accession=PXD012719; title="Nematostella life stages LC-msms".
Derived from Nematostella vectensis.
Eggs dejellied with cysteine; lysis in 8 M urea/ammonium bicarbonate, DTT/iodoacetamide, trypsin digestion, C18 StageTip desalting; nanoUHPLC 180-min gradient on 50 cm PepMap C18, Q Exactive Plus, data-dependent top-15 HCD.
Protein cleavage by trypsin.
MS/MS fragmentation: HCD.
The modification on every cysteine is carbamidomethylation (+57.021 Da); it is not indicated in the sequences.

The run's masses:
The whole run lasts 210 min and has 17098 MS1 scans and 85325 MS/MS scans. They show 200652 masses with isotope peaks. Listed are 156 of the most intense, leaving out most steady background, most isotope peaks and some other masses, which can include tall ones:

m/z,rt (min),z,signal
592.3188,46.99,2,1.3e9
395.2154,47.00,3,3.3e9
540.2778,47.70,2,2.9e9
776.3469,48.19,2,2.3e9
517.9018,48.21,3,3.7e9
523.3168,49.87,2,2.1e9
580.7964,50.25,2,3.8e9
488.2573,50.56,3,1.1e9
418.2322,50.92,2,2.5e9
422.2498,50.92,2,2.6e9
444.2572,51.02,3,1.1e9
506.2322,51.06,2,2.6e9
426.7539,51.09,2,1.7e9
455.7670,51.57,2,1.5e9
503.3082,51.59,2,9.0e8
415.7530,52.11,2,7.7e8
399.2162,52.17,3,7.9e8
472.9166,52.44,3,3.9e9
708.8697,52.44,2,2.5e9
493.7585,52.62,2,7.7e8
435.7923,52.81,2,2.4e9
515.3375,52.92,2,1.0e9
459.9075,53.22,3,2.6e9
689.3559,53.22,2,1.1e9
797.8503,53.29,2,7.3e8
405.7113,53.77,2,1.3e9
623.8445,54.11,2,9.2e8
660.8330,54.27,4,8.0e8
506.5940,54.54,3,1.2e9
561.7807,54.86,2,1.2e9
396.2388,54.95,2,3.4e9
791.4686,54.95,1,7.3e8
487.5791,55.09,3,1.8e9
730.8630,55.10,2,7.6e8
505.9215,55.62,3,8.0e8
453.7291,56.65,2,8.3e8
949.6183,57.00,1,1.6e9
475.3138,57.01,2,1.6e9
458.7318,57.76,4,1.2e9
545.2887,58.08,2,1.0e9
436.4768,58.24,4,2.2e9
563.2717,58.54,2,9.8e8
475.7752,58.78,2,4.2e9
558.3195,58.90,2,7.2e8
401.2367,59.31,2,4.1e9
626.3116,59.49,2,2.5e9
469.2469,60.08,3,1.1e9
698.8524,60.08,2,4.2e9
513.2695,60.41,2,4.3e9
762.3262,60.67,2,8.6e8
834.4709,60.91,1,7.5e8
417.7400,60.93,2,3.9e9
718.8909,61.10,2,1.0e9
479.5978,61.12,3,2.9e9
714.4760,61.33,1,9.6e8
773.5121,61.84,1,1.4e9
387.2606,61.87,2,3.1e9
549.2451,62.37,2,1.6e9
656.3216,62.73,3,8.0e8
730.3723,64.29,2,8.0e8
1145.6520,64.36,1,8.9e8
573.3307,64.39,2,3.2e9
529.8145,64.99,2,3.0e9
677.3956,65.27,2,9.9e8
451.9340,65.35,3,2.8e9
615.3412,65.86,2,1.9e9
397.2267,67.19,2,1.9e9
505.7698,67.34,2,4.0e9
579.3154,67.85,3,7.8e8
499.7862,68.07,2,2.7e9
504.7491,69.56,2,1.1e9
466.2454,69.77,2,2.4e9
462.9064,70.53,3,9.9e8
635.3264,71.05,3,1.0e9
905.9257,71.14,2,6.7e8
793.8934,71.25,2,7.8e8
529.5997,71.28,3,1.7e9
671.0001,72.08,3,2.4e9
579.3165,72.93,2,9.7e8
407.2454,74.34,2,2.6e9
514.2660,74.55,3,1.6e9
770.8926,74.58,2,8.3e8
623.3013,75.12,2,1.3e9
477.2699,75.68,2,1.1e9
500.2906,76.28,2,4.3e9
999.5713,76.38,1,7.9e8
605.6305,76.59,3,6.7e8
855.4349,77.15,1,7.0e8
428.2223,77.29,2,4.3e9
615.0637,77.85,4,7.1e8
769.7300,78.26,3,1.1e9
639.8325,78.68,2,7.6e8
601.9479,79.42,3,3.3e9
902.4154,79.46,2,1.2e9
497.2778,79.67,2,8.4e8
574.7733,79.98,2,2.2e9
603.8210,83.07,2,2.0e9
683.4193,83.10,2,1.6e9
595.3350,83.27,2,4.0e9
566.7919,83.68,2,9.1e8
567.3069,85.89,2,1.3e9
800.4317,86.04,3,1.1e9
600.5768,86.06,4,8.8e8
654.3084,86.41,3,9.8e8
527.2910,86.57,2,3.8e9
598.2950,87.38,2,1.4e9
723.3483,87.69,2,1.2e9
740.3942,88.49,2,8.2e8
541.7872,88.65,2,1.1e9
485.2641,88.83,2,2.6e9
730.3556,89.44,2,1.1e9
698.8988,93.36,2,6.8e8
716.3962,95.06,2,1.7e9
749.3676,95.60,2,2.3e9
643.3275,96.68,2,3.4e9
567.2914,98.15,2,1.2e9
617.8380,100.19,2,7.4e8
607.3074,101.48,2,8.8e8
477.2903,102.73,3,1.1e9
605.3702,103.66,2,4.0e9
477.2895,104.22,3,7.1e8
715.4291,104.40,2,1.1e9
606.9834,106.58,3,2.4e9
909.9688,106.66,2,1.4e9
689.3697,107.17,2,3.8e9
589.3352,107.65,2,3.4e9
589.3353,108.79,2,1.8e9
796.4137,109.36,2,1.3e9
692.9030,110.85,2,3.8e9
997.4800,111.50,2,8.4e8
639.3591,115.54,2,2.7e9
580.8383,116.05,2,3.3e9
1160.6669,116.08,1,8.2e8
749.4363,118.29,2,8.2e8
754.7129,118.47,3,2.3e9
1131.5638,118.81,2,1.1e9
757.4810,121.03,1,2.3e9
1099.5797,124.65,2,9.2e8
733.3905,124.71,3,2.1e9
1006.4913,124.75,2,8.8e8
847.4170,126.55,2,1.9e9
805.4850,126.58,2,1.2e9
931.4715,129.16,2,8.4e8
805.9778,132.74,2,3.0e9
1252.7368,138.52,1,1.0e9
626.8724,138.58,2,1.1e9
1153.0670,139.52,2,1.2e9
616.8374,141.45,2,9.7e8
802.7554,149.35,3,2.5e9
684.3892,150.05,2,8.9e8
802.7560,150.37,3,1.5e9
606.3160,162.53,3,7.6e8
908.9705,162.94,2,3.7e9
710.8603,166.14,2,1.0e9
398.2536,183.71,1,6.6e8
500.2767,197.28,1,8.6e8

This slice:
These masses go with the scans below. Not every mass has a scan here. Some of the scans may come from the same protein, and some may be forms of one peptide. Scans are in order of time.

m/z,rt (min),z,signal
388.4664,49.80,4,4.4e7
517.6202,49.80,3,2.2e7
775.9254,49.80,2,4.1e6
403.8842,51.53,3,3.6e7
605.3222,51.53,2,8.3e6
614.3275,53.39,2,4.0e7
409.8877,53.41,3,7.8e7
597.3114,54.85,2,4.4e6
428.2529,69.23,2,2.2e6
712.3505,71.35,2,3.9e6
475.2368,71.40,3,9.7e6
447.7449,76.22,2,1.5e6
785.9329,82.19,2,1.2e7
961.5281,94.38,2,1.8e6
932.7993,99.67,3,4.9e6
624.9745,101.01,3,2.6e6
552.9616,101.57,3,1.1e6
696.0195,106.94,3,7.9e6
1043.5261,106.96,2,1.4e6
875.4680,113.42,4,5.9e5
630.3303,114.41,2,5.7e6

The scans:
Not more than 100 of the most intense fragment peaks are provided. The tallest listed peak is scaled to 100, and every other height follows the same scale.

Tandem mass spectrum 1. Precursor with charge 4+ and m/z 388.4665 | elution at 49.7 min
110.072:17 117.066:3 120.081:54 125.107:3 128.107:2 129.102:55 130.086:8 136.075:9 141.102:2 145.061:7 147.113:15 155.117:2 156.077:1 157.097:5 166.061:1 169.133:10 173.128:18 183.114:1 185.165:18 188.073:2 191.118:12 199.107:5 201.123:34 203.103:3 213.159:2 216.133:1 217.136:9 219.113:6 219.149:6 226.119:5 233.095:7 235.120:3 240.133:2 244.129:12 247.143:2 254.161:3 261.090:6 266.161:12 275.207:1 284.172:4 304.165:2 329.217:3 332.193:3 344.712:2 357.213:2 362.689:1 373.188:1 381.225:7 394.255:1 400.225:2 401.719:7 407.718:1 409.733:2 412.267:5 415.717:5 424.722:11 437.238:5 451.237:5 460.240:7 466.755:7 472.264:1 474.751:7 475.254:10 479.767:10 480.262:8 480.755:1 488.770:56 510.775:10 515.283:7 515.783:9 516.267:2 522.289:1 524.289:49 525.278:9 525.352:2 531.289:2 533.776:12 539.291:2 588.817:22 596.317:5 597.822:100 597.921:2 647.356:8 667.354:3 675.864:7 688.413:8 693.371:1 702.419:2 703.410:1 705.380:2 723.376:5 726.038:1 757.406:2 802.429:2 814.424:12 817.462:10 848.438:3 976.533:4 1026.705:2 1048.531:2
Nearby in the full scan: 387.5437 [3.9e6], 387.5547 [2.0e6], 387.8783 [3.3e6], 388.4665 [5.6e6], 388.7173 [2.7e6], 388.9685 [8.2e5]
ID: LSGVFAPRPSTGPHK (0.99)
Peak assignments: 110.072 -> immonium H | 117.066 -> internal-SG-CO | 120.081 -> immonium F | 129.102 -> y1-H2O | 130.086 -> y1-NH3 | 145.061 -> internal-SG | 147.113 -> y1 | 157.097 -> internal-GV | 173.128 -> a2 | 183.114 -> b2-H2O | 191.118 -> y3(2+) | 201.123 -> b2 | 219.113 -> internal-FA | 219.149 -> internal-VF-CO | 226.119 -> internal-SGV-H2O | 235.120 -> internal-PH | 240.133 -> b3-H2O | 244.129 -> internal-SGV | 247.143 -> internal-VF | 254.161 -> internal-PR | 266.161 -> y2-H2O | 284.172 -> y2 | 304.165 -> internal-GVF | 329.217 -> a4 | 357.213 -> b4 | 381.225 -> y3 | 472.264 -> internal-FAPR | 479.767 -> y9-H2O(2+) | 480.262 -> y9-NH3(2+) | 488.770 -> y9(2+) | 515.283 -> y10-H2O(2+) | 524.289 -> y10(2+) | 539.291 -> y5 | 588.817 -> y11-H2O(2+) | 596.317 -> internal-PRPSTG | 597.822 -> y11(2+) | 647.356 -> y12(2+) | 667.354 -> y13-NH3(2+) | 675.864 -> y13(2+) | 723.376 -> y7 | 976.533 -> y9

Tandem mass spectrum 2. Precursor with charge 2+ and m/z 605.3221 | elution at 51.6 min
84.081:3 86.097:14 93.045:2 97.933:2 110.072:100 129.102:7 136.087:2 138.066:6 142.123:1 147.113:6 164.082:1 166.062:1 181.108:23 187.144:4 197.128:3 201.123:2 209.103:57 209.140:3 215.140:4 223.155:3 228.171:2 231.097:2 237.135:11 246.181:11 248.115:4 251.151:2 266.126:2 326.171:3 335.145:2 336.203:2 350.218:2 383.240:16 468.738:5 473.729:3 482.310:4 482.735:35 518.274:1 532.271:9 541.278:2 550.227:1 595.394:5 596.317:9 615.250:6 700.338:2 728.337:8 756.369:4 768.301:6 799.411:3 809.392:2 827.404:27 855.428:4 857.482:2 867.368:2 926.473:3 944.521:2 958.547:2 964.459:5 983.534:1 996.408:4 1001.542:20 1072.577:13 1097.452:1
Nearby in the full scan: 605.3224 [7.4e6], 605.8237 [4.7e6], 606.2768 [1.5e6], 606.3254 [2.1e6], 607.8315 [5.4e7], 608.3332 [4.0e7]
ID: HAGSFDIVHVK (0.99)
Peak assignments: 84.081 -> immonium K-NH3 | 86.097 -> immonium L/I | 110.072 -> immonium H | 129.102 -> y1-H2O | 147.113 -> y1 | 181.108 -> a2 | 209.103 -> b2 | 209.140 -> internal-VH-CO | 228.171 -> y2-H2O | 237.135 -> internal-VH | 246.181 -> y2 | 248.115 -> b3-H2O | 266.126 -> b3 | 335.145 -> b4-H2O | 336.203 -> internal-VHV | 350.218 -> internal-IVH | 383.240 -> y3 | 473.729 -> b9-H2O(2+) | 482.310 -> y4 | 482.735 -> b9(2+) | 532.271 -> b10(2+) | 595.394 -> y5 | 596.317 -> precursor-H2O(2+) | 615.250 -> b6 | 700.338 -> a7 | 728.337 -> b7 | 799.411 -> a8 | 809.392 -> b8-H2O | 827.404 -> b8 | 857.482 -> y7 | 944.521 -> y8 | 964.459 -> b9 | 983.534 -> y9-H2O | 1001.542 -> y9 | 1072.577 -> y10

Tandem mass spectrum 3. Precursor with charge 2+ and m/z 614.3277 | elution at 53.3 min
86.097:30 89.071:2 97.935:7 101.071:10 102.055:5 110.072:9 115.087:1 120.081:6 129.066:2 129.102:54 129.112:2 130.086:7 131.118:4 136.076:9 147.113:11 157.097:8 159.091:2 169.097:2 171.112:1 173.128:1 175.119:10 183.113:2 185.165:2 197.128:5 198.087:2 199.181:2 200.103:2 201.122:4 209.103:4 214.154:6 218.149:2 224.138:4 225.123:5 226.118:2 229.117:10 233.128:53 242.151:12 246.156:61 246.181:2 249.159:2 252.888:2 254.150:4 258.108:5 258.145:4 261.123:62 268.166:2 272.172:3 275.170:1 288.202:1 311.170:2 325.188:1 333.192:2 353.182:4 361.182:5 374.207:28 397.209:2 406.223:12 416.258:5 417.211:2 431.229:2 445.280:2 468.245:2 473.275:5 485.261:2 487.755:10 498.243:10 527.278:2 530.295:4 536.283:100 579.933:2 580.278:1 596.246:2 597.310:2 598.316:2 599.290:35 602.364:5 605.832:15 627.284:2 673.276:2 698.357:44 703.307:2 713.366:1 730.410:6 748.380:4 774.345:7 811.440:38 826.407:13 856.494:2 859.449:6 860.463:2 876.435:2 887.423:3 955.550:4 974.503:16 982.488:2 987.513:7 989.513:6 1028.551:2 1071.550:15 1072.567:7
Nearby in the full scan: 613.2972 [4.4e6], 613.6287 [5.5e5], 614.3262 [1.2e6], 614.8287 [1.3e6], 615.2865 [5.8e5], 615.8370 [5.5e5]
ID: GVPYIVTHDAR (0.99)
Peak assignments: 86.097 -> immonium L/I | 110.072 -> immonium H | 129.102 -> a2 | 129.112 -> immonium R | 136.076 -> immonium Y | 157.097 -> b2 | 173.128 -> internal-VT-CO | 175.119 -> y1 | 183.113 -> internal-VT-H2O | 197.128 -> internal-VP | 201.122 -> internal-VT | 233.128 -> internal-PY-CO | 246.156 -> y2 | 254.150 -> b3 | 261.123 -> internal-PY | 361.182 -> y3 | 374.207 -> internal-PYI | 406.223 -> y7(2+) | 417.211 -> b4 | 473.275 -> internal-VPYI | 487.755 -> y8(2+) | 498.243 -> y4 | 527.278 -> b10(2+) | 530.295 -> b5 | 536.283 -> y9(2+) | 599.290 -> y5 | 698.357 -> y6 | 730.410 -> b7 | 811.440 -> y7 | 974.503 -> y8 | 982.488 -> b9 | 1071.550 -> y9

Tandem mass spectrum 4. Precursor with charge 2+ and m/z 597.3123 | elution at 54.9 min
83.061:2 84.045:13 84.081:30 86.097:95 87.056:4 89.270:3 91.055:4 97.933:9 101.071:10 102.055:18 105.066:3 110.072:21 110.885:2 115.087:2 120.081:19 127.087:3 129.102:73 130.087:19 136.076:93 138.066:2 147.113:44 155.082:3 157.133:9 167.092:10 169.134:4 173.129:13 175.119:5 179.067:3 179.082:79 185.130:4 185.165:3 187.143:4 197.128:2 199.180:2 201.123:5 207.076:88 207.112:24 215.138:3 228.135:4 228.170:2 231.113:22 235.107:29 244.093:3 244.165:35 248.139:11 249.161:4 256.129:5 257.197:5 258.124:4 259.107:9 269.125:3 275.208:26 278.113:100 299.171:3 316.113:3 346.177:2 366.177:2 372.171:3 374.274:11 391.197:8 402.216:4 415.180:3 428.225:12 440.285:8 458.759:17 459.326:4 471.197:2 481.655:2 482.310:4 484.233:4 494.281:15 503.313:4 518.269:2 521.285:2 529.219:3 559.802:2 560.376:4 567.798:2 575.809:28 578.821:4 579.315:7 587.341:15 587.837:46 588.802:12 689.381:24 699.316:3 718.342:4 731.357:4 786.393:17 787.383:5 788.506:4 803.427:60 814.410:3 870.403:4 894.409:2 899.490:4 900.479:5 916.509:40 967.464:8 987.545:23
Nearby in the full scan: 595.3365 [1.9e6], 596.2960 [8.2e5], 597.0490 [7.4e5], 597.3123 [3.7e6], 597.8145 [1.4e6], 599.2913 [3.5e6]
ID: (carb)-YALNGEEVKK (0.85); else other (0.15)
Peak assignments: 84.045 -> immonium E-H2O | 84.081 -> immonium K-NH3 | 86.097 -> immonium L/I | 87.056 -> immonium N | 102.055 -> immonium E | 129.102 -> y1-H2O | 130.087 -> y1-NH3 | 136.076 -> immonium Y | 147.113 -> y1 | 157.133 -> internal-AL-CO | 179.082 -> a1 | 185.130 -> internal-AL | 207.076 -> b1 | 228.135 -> internal-LN | 228.170 -> internal-VK | 257.197 -> y2-H2O | 275.208 -> y2 | 278.113 -> b2 | 299.171 -> internal-ALN | 316.113 -> internal-GEE | 374.274 -> y3 | 391.197 -> b3 | 402.216 -> y7(2+) | 415.180 -> internal-GEEV | 458.759 -> y8(2+) | 494.281 -> y9(2+) | 503.313 -> y4 | 588.802 -> precursor-NH3(2+) | 689.381 -> y6 | 786.393 -> y7-NH3 | 803.427 -> y7 | 899.490 -> y8-NH3 | 916.509 -> y8 | 987.545 -> y9

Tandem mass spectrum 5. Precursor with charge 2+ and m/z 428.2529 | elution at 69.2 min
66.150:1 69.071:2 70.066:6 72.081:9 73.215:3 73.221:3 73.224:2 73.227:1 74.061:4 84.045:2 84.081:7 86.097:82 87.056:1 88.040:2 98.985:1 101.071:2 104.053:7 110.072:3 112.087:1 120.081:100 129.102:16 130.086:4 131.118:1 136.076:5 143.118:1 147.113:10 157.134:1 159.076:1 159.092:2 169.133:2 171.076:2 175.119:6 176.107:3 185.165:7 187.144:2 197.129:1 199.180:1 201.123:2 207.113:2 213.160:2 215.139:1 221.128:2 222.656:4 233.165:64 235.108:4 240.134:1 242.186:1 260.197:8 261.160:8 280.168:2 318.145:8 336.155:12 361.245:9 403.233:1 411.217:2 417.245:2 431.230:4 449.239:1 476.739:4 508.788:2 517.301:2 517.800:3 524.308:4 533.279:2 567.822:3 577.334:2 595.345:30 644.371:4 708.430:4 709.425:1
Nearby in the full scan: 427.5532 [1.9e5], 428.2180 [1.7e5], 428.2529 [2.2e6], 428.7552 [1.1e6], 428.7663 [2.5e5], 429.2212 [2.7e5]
ID: FIAYTLK (0.99)
Peak assignments: 74.061 -> immonium T | 84.081 -> immonium K-NH3 | 86.097 -> immonium L/I | 120.081 -> immonium F | 129.102 -> y1-H2O | 130.086 -> y1-NH3 | 136.076 -> immonium Y | 147.113 -> y1 | 187.144 -> internal-TL-CO | 197.129 -> internal-TL-H2O | 207.113 -> internal-AY-CO | 215.139 -> internal-TL | 233.165 -> a2 | 235.108 -> internal-AY | 242.186 -> y2-H2O | 260.197 -> y2 | 261.160 -> b2 | 318.145 -> internal-AYT-H2O | 336.155 -> internal-AYT | 361.245 -> y3 | 449.239 -> internal-IAYT | 524.308 -> y4 | 577.334 -> y5-H2O | 595.345 -> y5 | 708.430 -> y6

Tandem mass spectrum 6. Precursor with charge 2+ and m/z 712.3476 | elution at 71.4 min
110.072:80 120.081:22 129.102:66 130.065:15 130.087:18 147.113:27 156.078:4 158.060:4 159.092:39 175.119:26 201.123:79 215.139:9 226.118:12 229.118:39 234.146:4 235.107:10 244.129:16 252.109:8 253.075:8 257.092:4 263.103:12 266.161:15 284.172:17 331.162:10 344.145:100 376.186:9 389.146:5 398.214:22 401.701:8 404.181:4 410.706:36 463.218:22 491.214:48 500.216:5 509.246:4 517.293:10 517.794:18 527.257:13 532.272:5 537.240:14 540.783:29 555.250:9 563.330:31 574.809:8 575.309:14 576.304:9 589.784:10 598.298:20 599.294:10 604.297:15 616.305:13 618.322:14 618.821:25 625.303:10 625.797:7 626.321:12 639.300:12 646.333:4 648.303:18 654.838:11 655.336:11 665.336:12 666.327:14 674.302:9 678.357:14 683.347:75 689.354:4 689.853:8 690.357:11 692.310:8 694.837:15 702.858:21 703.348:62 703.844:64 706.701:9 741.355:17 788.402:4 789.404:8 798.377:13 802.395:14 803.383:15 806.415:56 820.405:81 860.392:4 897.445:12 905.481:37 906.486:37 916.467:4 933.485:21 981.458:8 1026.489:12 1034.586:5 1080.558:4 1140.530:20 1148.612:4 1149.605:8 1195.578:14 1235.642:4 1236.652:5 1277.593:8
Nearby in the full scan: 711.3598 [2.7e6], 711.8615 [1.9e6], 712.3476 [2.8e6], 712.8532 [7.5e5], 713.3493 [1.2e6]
ID: DIDFLHGVENHK (0.90)
Peak assignments: 110.072 -> immonium H | 120.081 -> immonium F | 129.102 -> y1-H2O | 130.087 -> y1-NH3 | 147.113 -> y1 | 201.123 -> a2 | 229.118 -> b2 | 235.107 -> internal-DF-CO | 252.109 -> internal-NH | 263.103 -> internal-DF | 266.161 -> y2-H2O | 284.172 -> y2 | 344.145 -> b3 | 376.186 -> internal-IDF | 398.214 -> y3 | 401.701 -> y7-H2O(2+) | 410.706 -> y7(2+) | 463.218 -> a4 | 491.214 -> b4 | 509.246 -> y4-H2O | 527.257 -> y4 | 532.272 -> y9-NH3(2+) | 540.783 -> y9(2+) | 576.304 -> a5 | 589.784 -> y10-NH3(2+) | 598.298 -> y10(2+) | 604.297 -> b5 | 626.321 -> y5 | 639.300 -> b11(2+) | 654.838 -> y11(2+) | 655.336 -> y11(2+) M+1 | 665.336 -> y6-H2O | 666.327 -> y6-NH3 | 683.347 -> y6 | 703.348 -> precursor-H2O(2+) | 703.844 -> precursor-NH3(2+) | 741.355 -> b6 | 798.377 -> b7 | 802.395 -> y7-H2O | 803.383 -> y7-NH3 | 820.405 -> y7 | 897.445 -> b8 | 916.467 -> y8-NH3 | 933.485 -> y8 | 1026.489 -> b9 | 1080.558 -> y9 | 1140.530 -> b10 | 1195.578 -> y10 | 1277.593 -> b11

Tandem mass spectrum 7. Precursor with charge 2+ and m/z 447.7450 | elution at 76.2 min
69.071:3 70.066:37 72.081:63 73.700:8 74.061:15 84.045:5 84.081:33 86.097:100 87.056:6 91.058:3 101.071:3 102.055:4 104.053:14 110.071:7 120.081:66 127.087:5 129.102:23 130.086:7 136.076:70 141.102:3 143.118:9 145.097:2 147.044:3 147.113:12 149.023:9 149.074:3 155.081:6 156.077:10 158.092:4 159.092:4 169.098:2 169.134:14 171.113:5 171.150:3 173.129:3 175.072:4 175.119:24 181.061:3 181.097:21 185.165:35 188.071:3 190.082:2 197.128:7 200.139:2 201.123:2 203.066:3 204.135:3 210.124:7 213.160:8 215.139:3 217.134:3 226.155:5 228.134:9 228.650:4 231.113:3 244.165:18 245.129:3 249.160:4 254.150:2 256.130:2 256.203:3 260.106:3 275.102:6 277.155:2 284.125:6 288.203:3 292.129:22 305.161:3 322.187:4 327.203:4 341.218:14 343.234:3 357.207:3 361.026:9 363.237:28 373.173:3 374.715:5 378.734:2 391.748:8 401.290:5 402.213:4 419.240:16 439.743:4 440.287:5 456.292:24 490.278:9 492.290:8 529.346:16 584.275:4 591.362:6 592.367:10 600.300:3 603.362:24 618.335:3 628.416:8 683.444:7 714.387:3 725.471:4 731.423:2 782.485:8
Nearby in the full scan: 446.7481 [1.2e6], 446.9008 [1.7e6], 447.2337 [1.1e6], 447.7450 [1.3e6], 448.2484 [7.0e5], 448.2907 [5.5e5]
ID: YQFPALR (0.95)
Peak assignments: 70.066 -> immonium P | 84.045 -> immonium Q-NH3 | 86.097 -> immonium L/I | 101.071 -> immonium Q | 120.081 -> immonium F | 136.076 -> immonium Y | 158.092 -> y1-NH3 | 175.119 -> y1 | 228.650 -> y4(2+) | 275.102 -> b2-NH3 | 288.203 -> y2 | 292.129 -> b2 | 456.292 -> y4 | 603.362 -> y5 | 714.387 -> y6-NH3 | 731.423 -> y6
Apparently also in the isolation window: KEDLNFTAPFR, 3+, precursor 446.57. Ions: 322.187 -> y2 | 373.173 -> b3 | 419.240 -> y3 | 490.278 -> y4 | 600.300 -> b5

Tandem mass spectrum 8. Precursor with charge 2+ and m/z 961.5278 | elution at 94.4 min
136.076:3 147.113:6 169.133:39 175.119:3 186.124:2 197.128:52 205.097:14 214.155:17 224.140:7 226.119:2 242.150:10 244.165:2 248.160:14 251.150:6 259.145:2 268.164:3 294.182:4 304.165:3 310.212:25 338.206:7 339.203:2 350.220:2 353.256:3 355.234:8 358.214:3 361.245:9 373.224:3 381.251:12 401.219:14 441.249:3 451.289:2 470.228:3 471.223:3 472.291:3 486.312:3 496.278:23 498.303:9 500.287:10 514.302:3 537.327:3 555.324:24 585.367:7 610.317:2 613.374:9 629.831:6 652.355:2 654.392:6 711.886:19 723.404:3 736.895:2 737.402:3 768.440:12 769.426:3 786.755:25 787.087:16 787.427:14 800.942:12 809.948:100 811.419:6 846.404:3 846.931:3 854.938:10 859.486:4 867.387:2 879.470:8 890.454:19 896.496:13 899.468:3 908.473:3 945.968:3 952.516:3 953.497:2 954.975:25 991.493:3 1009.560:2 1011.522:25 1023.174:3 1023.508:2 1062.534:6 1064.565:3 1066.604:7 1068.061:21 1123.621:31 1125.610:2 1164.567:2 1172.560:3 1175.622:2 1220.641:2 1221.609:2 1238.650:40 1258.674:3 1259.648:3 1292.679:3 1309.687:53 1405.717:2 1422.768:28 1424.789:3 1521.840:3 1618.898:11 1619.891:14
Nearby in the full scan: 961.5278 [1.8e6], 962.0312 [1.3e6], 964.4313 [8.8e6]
ID: FGVPVLADGGIQNVGHITK (0.99)
Peak assignments: 147.113 -> y1 | 169.133 -> internal-VP-CO | 197.128 -> internal-VP | 205.097 -> b2 | 214.155 -> internal-IQ-CO | 242.150 -> internal-IQ | 248.160 -> y2 | 251.150 -> internal-HI | 304.165 -> b3 | 310.212 -> internal-PVL | 361.245 -> y3 | 373.224 -> a4 | 381.251 -> internal-PVLA | 401.219 -> b4 | 472.291 -> a5 | 496.278 -> internal-PVLAD | 498.303 -> y4 | 500.287 -> b5 | 555.324 -> y5 | 613.374 -> b6 | 654.392 -> y6 | 711.886 -> y14(2+) | 768.440 -> y7 | 800.942 -> y16-H2O(2+) | 809.948 -> y16(2+) | 859.486 -> y17(2+) | 879.470 -> y8-NH3 | 896.496 -> y8 | 952.516 -> precursor-H2O(2+) | 1066.604 -> y10 | 1123.621 -> y11 | 1220.641 -> y12-H2O | 1238.650 -> y12 | 1309.687 -> y13 | 1422.768 -> y14 | 1521.840 -> y15 | 1618.898 -> y16 | 1619.891 -> y16 M+1

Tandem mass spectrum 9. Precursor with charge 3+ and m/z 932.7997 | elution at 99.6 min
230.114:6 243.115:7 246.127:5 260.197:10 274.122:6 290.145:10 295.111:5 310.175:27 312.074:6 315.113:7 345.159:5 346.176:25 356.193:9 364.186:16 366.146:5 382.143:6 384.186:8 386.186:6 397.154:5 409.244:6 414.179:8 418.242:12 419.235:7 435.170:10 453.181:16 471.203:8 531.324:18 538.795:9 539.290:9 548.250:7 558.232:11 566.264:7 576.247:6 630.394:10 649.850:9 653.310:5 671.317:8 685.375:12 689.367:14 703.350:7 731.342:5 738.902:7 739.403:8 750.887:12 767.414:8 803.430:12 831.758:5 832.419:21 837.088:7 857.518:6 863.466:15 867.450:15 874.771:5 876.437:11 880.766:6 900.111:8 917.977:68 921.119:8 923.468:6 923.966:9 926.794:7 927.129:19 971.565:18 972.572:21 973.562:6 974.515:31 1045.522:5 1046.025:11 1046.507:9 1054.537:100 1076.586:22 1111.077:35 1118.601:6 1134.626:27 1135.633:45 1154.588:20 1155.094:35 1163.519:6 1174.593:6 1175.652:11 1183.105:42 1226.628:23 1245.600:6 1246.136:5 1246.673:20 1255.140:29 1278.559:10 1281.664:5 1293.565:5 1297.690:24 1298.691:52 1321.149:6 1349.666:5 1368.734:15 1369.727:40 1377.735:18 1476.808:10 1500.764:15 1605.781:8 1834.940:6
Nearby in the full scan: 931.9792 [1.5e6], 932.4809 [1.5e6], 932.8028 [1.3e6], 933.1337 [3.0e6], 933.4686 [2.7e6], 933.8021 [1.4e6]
ID: VGMGSGSICITQEVMAVGRPQGTAVYK (0.99)
Peak assignments: 230.114 -> internal-TQ | 246.127 -> internal-IC-CO | 274.122 -> internal-IC | 310.175 -> y2 | 345.159 -> b4 | 384.186 -> internal-PQGT | 409.244 -> y3 | 414.179 -> b5-H2O | 471.203 -> b6-H2O | 538.795 -> y10(2+) | 548.250 -> a7 | 558.232 -> b7-H2O | 576.247 -> b7 | 671.317 -> b8-H2O | 689.367 -> y13(2+) | 738.902 -> y14(2+) | 739.403 -> y14(2+) M+1 | 803.430 -> y15(2+) | 837.088 -> y24(3+) | 863.466 -> y8 | 867.450 -> y16(2+) | 880.766 -> y25(3+) | 917.977 -> y17(2+) | 926.794 -> precursor-H2O(3+) | 927.129 -> precursor-NH3(3+) | 974.515 -> y18(2+) | 1045.522 -> y19-H2O(2+) | 1046.025 -> y19-NH3(2+) | 1054.537 -> y19(2+) | 1076.586 -> y10 | 1111.077 -> y20(2+) | 1154.588 -> y21(2+) | 1155.094 -> y21(2+) M+1 | 1174.593 -> y22-NH3(2+) | 1175.652 -> y11 | 1183.105 -> y22(2+) | 1226.628 -> y23(2+) | 1246.136 -> y24-H2O(2+) | 1246.673 -> y12 | 1255.140 -> y24(2+) | 1377.735 -> y13 | 1476.808 -> y14 | 1834.940 -> y17
Apparently also in the isolation window: LSYMAYYNNLVLKDR, 2+, precursor 931.98. Ions: 290.145 -> y2 | 364.186 -> b3 | 418.242 -> y3 | 531.324 -> y4 | 566.264 -> b5 | 630.394 -> y5 | 857.518 -> y7 | 971.565 -> y8 | 1134.626 -> y9 | 1297.690 -> y10 | 1368.734 -> y11

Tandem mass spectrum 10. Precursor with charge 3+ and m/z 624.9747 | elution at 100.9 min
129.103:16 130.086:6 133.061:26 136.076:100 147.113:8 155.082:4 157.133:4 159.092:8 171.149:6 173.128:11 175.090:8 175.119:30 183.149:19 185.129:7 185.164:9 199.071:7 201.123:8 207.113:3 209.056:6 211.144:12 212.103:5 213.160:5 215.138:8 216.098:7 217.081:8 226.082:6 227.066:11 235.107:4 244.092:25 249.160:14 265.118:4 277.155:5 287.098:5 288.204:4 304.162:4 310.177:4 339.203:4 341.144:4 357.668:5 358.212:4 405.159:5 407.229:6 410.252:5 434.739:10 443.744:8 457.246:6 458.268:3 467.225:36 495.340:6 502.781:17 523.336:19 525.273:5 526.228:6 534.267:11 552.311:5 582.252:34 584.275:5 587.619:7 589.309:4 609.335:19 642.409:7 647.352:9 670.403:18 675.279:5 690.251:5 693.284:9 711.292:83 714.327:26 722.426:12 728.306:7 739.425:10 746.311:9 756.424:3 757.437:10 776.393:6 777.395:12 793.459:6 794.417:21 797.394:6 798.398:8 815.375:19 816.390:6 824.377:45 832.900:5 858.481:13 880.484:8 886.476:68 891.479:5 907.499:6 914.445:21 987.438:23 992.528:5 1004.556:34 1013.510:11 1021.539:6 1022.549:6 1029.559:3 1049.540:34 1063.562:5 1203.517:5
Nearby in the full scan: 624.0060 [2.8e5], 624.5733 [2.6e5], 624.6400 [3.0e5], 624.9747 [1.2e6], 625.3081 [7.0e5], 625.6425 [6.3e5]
ID: RPVGLFSEYIEDYER (0.99)
Peak assignments: 136.076 -> immonium Y | 175.119 -> y1 | 199.071 -> internal-SE-H2O | 207.113 -> internal-FS-CO | 217.081 -> internal-SE | 235.107 -> internal-FS | 249.160 -> internal-YI-CO | 277.155 -> internal-YI | 304.162 -> y2 | 410.252 -> b4 | 434.739 -> b8-H2O(2+) | 443.744 -> b8(2+) | 467.225 -> y3 | 495.340 -> a5 | 523.336 -> b5 | 525.273 -> b9(2+) | 582.252 -> y4 | 642.409 -> a6 | 670.403 -> b6 | 693.284 -> y5-H2O | 711.292 -> y5 | 739.425 -> b7-H2O | 757.437 -> b7 | 824.377 -> y6 | 858.481 -> a8 | 886.476 -> b8 | 987.438 -> y7 | 1049.540 -> b9 | 1203.517 -> y9

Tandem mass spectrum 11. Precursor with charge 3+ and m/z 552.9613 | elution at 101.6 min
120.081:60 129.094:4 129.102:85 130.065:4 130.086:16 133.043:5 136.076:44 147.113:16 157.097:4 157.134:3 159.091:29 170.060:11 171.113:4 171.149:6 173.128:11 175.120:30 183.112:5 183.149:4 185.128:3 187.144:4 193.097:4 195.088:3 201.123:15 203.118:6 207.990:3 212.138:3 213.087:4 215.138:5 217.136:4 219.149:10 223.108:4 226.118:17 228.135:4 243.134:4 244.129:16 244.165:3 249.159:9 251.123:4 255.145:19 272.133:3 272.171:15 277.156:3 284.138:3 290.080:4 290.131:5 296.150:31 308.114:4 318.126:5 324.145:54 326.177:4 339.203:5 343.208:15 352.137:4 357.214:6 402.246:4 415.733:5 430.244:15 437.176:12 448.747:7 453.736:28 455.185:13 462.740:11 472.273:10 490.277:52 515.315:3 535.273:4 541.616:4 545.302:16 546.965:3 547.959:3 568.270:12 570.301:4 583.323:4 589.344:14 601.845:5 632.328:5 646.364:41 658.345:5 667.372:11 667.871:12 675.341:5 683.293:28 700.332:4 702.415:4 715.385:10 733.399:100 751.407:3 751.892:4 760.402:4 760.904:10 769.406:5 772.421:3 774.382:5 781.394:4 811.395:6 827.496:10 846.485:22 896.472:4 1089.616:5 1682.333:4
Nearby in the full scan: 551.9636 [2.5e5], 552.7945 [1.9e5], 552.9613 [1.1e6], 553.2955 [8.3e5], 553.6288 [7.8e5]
ID: HWMLDKLSGVFAPR (0.99)
Peak assignments: 120.081 -> immonium F | 129.102 -> internal-GV-CO | 157.097 -> internal-GV | 159.091 -> immonium W | 173.128 -> internal-LS-CO | 175.120 -> y1 | 183.112 -> internal-LS-H2O | 201.123 -> internal-LS | 244.129 -> internal-DK | 255.145 -> y2-NH3 | 272.171 -> y2 | 290.131 -> internal-WM-CO | 296.150 -> a2 | 318.126 -> internal-WM | 324.145 -> b2 | 326.177 -> y3-NH3 | 343.208 -> y3 | 357.214 -> internal-LDK | 437.176 -> b3-H2O | 453.736 -> b7-H2O(2+) | 455.185 -> b3 | 462.740 -> b7(2+) | 490.277 -> y4 | 545.302 -> y10(2+) | 546.965 -> precursor-H2O(3+) | 568.270 -> b4 | 589.344 -> y5 | 601.845 -> y11(2+) | 646.364 -> y6 | 667.372 -> y12(2+) | 667.871 -> y12(2+) M+1 | 683.293 -> b5 | 715.385 -> y7-H2O | 733.399 -> y7 | 751.407 -> y13-H2O(2+) | 751.892 -> y13-NH3(2+) | 760.402 -> y13(2+) | 811.395 -> b6 | 846.485 -> y8 | 1089.616 -> y10

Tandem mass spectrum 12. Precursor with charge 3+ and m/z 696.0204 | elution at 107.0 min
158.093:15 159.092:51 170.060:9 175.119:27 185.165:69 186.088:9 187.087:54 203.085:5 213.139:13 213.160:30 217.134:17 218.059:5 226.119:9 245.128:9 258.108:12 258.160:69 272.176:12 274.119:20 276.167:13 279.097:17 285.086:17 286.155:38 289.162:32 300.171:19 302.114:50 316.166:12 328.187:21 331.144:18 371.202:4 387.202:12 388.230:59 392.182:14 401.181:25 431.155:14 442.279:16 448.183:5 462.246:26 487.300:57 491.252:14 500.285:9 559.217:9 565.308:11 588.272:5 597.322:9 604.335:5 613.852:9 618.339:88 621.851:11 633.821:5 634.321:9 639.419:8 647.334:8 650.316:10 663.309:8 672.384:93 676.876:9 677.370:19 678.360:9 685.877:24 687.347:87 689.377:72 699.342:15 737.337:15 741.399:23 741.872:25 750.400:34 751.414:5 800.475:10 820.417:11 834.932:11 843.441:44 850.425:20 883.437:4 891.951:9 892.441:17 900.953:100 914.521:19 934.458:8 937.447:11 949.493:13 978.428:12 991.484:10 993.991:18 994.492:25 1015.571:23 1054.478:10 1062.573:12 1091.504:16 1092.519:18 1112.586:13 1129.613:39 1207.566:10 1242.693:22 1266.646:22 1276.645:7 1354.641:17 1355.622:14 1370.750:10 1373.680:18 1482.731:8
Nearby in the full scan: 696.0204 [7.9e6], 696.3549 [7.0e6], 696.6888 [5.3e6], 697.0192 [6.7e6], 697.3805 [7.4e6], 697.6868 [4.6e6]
ID: VIDYIKFDTGNMAMVVGGR (0.99)
Peak assignments: 158.093 -> y1-NH3 | 175.119 -> y1 | 185.165 -> a2 | 213.160 -> b2 | 289.162 -> y3 | 328.187 -> b3 | 371.202 -> y4-NH3 | 388.230 -> y4 | 392.182 -> internal-IDY | 487.300 -> y5 | 491.252 -> b4 | 604.335 -> b5 | 618.339 -> y6 | 633.821 -> b11(2+) | 689.377 -> y7 | 699.342 -> b12(2+) | 741.872 -> y14(2+) | 820.417 -> y8 | 934.458 -> y9 | 937.447 -> y17(2+) | 991.484 -> y10 | 993.991 -> y18(2+) | 994.492 -> y18(2+) M+1 | 1092.519 -> y11 | 1207.566 -> y12 | 1266.646 -> b11 | 1482.731 -> y14

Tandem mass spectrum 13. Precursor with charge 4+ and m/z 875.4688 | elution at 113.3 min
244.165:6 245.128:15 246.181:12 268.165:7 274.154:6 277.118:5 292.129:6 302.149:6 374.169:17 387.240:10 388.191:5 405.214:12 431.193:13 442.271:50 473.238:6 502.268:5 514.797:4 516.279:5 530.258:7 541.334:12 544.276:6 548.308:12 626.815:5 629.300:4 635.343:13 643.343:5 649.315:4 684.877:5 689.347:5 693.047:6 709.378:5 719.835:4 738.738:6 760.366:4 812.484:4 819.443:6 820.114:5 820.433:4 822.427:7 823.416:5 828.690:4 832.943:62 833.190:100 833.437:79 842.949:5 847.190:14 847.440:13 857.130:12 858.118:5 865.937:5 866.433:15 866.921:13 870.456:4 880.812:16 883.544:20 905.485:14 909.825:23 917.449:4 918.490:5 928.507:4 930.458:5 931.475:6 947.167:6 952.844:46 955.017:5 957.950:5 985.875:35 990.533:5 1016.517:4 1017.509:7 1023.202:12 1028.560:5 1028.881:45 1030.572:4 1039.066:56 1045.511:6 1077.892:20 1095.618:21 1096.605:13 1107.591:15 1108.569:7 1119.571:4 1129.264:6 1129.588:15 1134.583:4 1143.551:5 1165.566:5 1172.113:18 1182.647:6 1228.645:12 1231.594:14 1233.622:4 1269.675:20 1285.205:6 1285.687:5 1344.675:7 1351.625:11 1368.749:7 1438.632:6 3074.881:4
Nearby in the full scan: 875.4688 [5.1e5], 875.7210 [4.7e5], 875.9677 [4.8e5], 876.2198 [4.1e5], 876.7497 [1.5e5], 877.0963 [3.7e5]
ID: IGPFEVESALIEHPAVAEAAVVSSPDPVRGEVVK (0.99)
Peak assignments: 245.128 -> internal-PF | 246.181 -> y2 | 268.165 -> b3 | 277.118 -> internal-FE | 302.149 -> internal-GPF | 374.169 -> internal-PFE | 431.193 -> internal-GPFE | 442.271 -> y8(2+) | 473.238 -> internal-PFEV | 516.279 -> a5 | 544.276 -> b5 | 548.308 -> y10(2+) | 635.343 -> y12(2+) | 643.343 -> b6 | 684.877 -> y13(2+) | 693.047 -> y21(3+) | 738.738 -> y22(3+) | 819.443 -> y24(3+) | 832.943 -> y32(4+) | 833.190 -> y32(4+) M+1 | 833.437 -> y32(4+) M+2 | 847.190 -> y33(4+) | 847.440 -> y33(4+) M+1 | 857.130 -> y25(3+) | 880.812 -> y26(3+) | 883.544 -> y8 | 905.485 -> y18(2+) | 909.825 -> y27(3+) | 930.458 -> b9 | 952.844 -> y28(3+) | 955.017 -> y19(2+) | 985.875 -> y29(3+) | 990.533 -> y20(2+) | 1016.517 -> b20(2+) | 1028.881 -> y30(3+) | 1030.572 -> y21-NH3(2+) | 1039.066 -> y21(2+) | 1077.892 -> y31(3+) | 1095.618 -> y10 | 1107.591 -> y22(2+) | 1129.264 -> y33(3+) | 1172.113 -> y23(2+) | 1182.647 -> y11 | 1228.645 -> y24(2+) | 1269.675 -> y12 | 1285.205 -> y25(2+) | 1285.687 -> b12 | 1368.749 -> y13

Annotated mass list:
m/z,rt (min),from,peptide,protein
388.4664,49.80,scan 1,LSGVFAPRPSTGPHK,40S ribosomal protein S4 (A7SRV8)
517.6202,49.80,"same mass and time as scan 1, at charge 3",LSGVFAPRPSTGPHK,40S ribosomal protein S4 (A7SRV8)
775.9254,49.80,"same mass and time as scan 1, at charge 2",LSGVFAPRPSTGPHK,40S ribosomal protein S4 (A7SRV8)
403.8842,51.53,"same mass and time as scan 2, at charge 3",HAGSFDIVHVK,40S ribosomal protein S4 (A7SRV8)
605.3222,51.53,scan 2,HAGSFDIVHVK,40S ribosomal protein S4 (A7SRV8)
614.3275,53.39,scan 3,GVPYIVTHDAR,40S ribosomal protein S4 (A7SRV8)
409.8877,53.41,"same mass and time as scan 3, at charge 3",GVPYIVTHDAR,40S ribosomal protein S4 (A7SRV8)
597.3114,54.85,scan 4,(carb)-YALNGEEVKK,40S ribosomal protein S4 (A7SRV8)
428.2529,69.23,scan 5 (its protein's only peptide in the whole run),FIAYTLK,Enhancer of mRNA-decapping protein 4 WD40 repeat region domain-containing protein (A7S824) (rests on one peptide)
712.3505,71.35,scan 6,DIDFLHGVENHK,Inosine-5'-monophosphate dehydrogenase (A7RG06)
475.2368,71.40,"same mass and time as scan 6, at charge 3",DIDFLHGVENHK,Inosine-5'-monophosphate dehydrogenase (A7RG06)
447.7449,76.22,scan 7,YQFPALR,medium-chain acyl-CoA ligase (A7RW67)
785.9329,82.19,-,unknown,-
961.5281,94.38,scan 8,FGVPVLADGGIQNVGHITK,Inosine-5'-monophosphate dehydrogenase (A7RG06)
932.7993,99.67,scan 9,VGMGSGSICITQEVMAVGRPQGTAVYK,Inosine-5'-monophosphate dehydrogenase (A7RG06)
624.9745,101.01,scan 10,RPVGLFSEYIEDYER,medium-chain acyl-CoA ligase (A7RW67)
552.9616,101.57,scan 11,HWMLDKLSGVFAPR,40S ribosomal protein S4 (A7SRV8)
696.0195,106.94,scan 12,VIDYIKFDTGNMAMVVGGR,40S ribosomal protein S4 (A7SRV8)
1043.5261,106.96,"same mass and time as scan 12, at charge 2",VIDYIKFDTGNMAMVVGGR,40S ribosomal protein S4 (A7SRV8)
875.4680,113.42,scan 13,IGPFEVESALIEHPAVAEAAVVSSPDPVRGEVVK,medium-chain acyl-CoA ligase (A7RW67)
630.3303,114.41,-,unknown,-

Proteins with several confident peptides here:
- Scans 1, 2, 3, 4, 11 and 12: 6 peptides of 40S ribosomal protein S4 (NEMVEDRAFT_v1g173646, A7SRV8). These scans cover residues 17-37, 54-63, 135-145, 169-187 and 201-211 of its 263 residues.
- Scans 6, 8 and 9: 3 peptides of Inosine-5'-monophosphate dehydrogenase (NEMVEDRAFT_v1g177384, A7RG06). These scans cover residues 162-173, 323-349 and 357-375 of its 514 residues.
- Scans 7, 10 and 13: 3 peptides of medium-chain acyl-CoA ligase (NEMVEDRAFT_v1g182669, A7RW67). These scans cover residues 218-224, 310-324 and 365-398 of its 410 residues.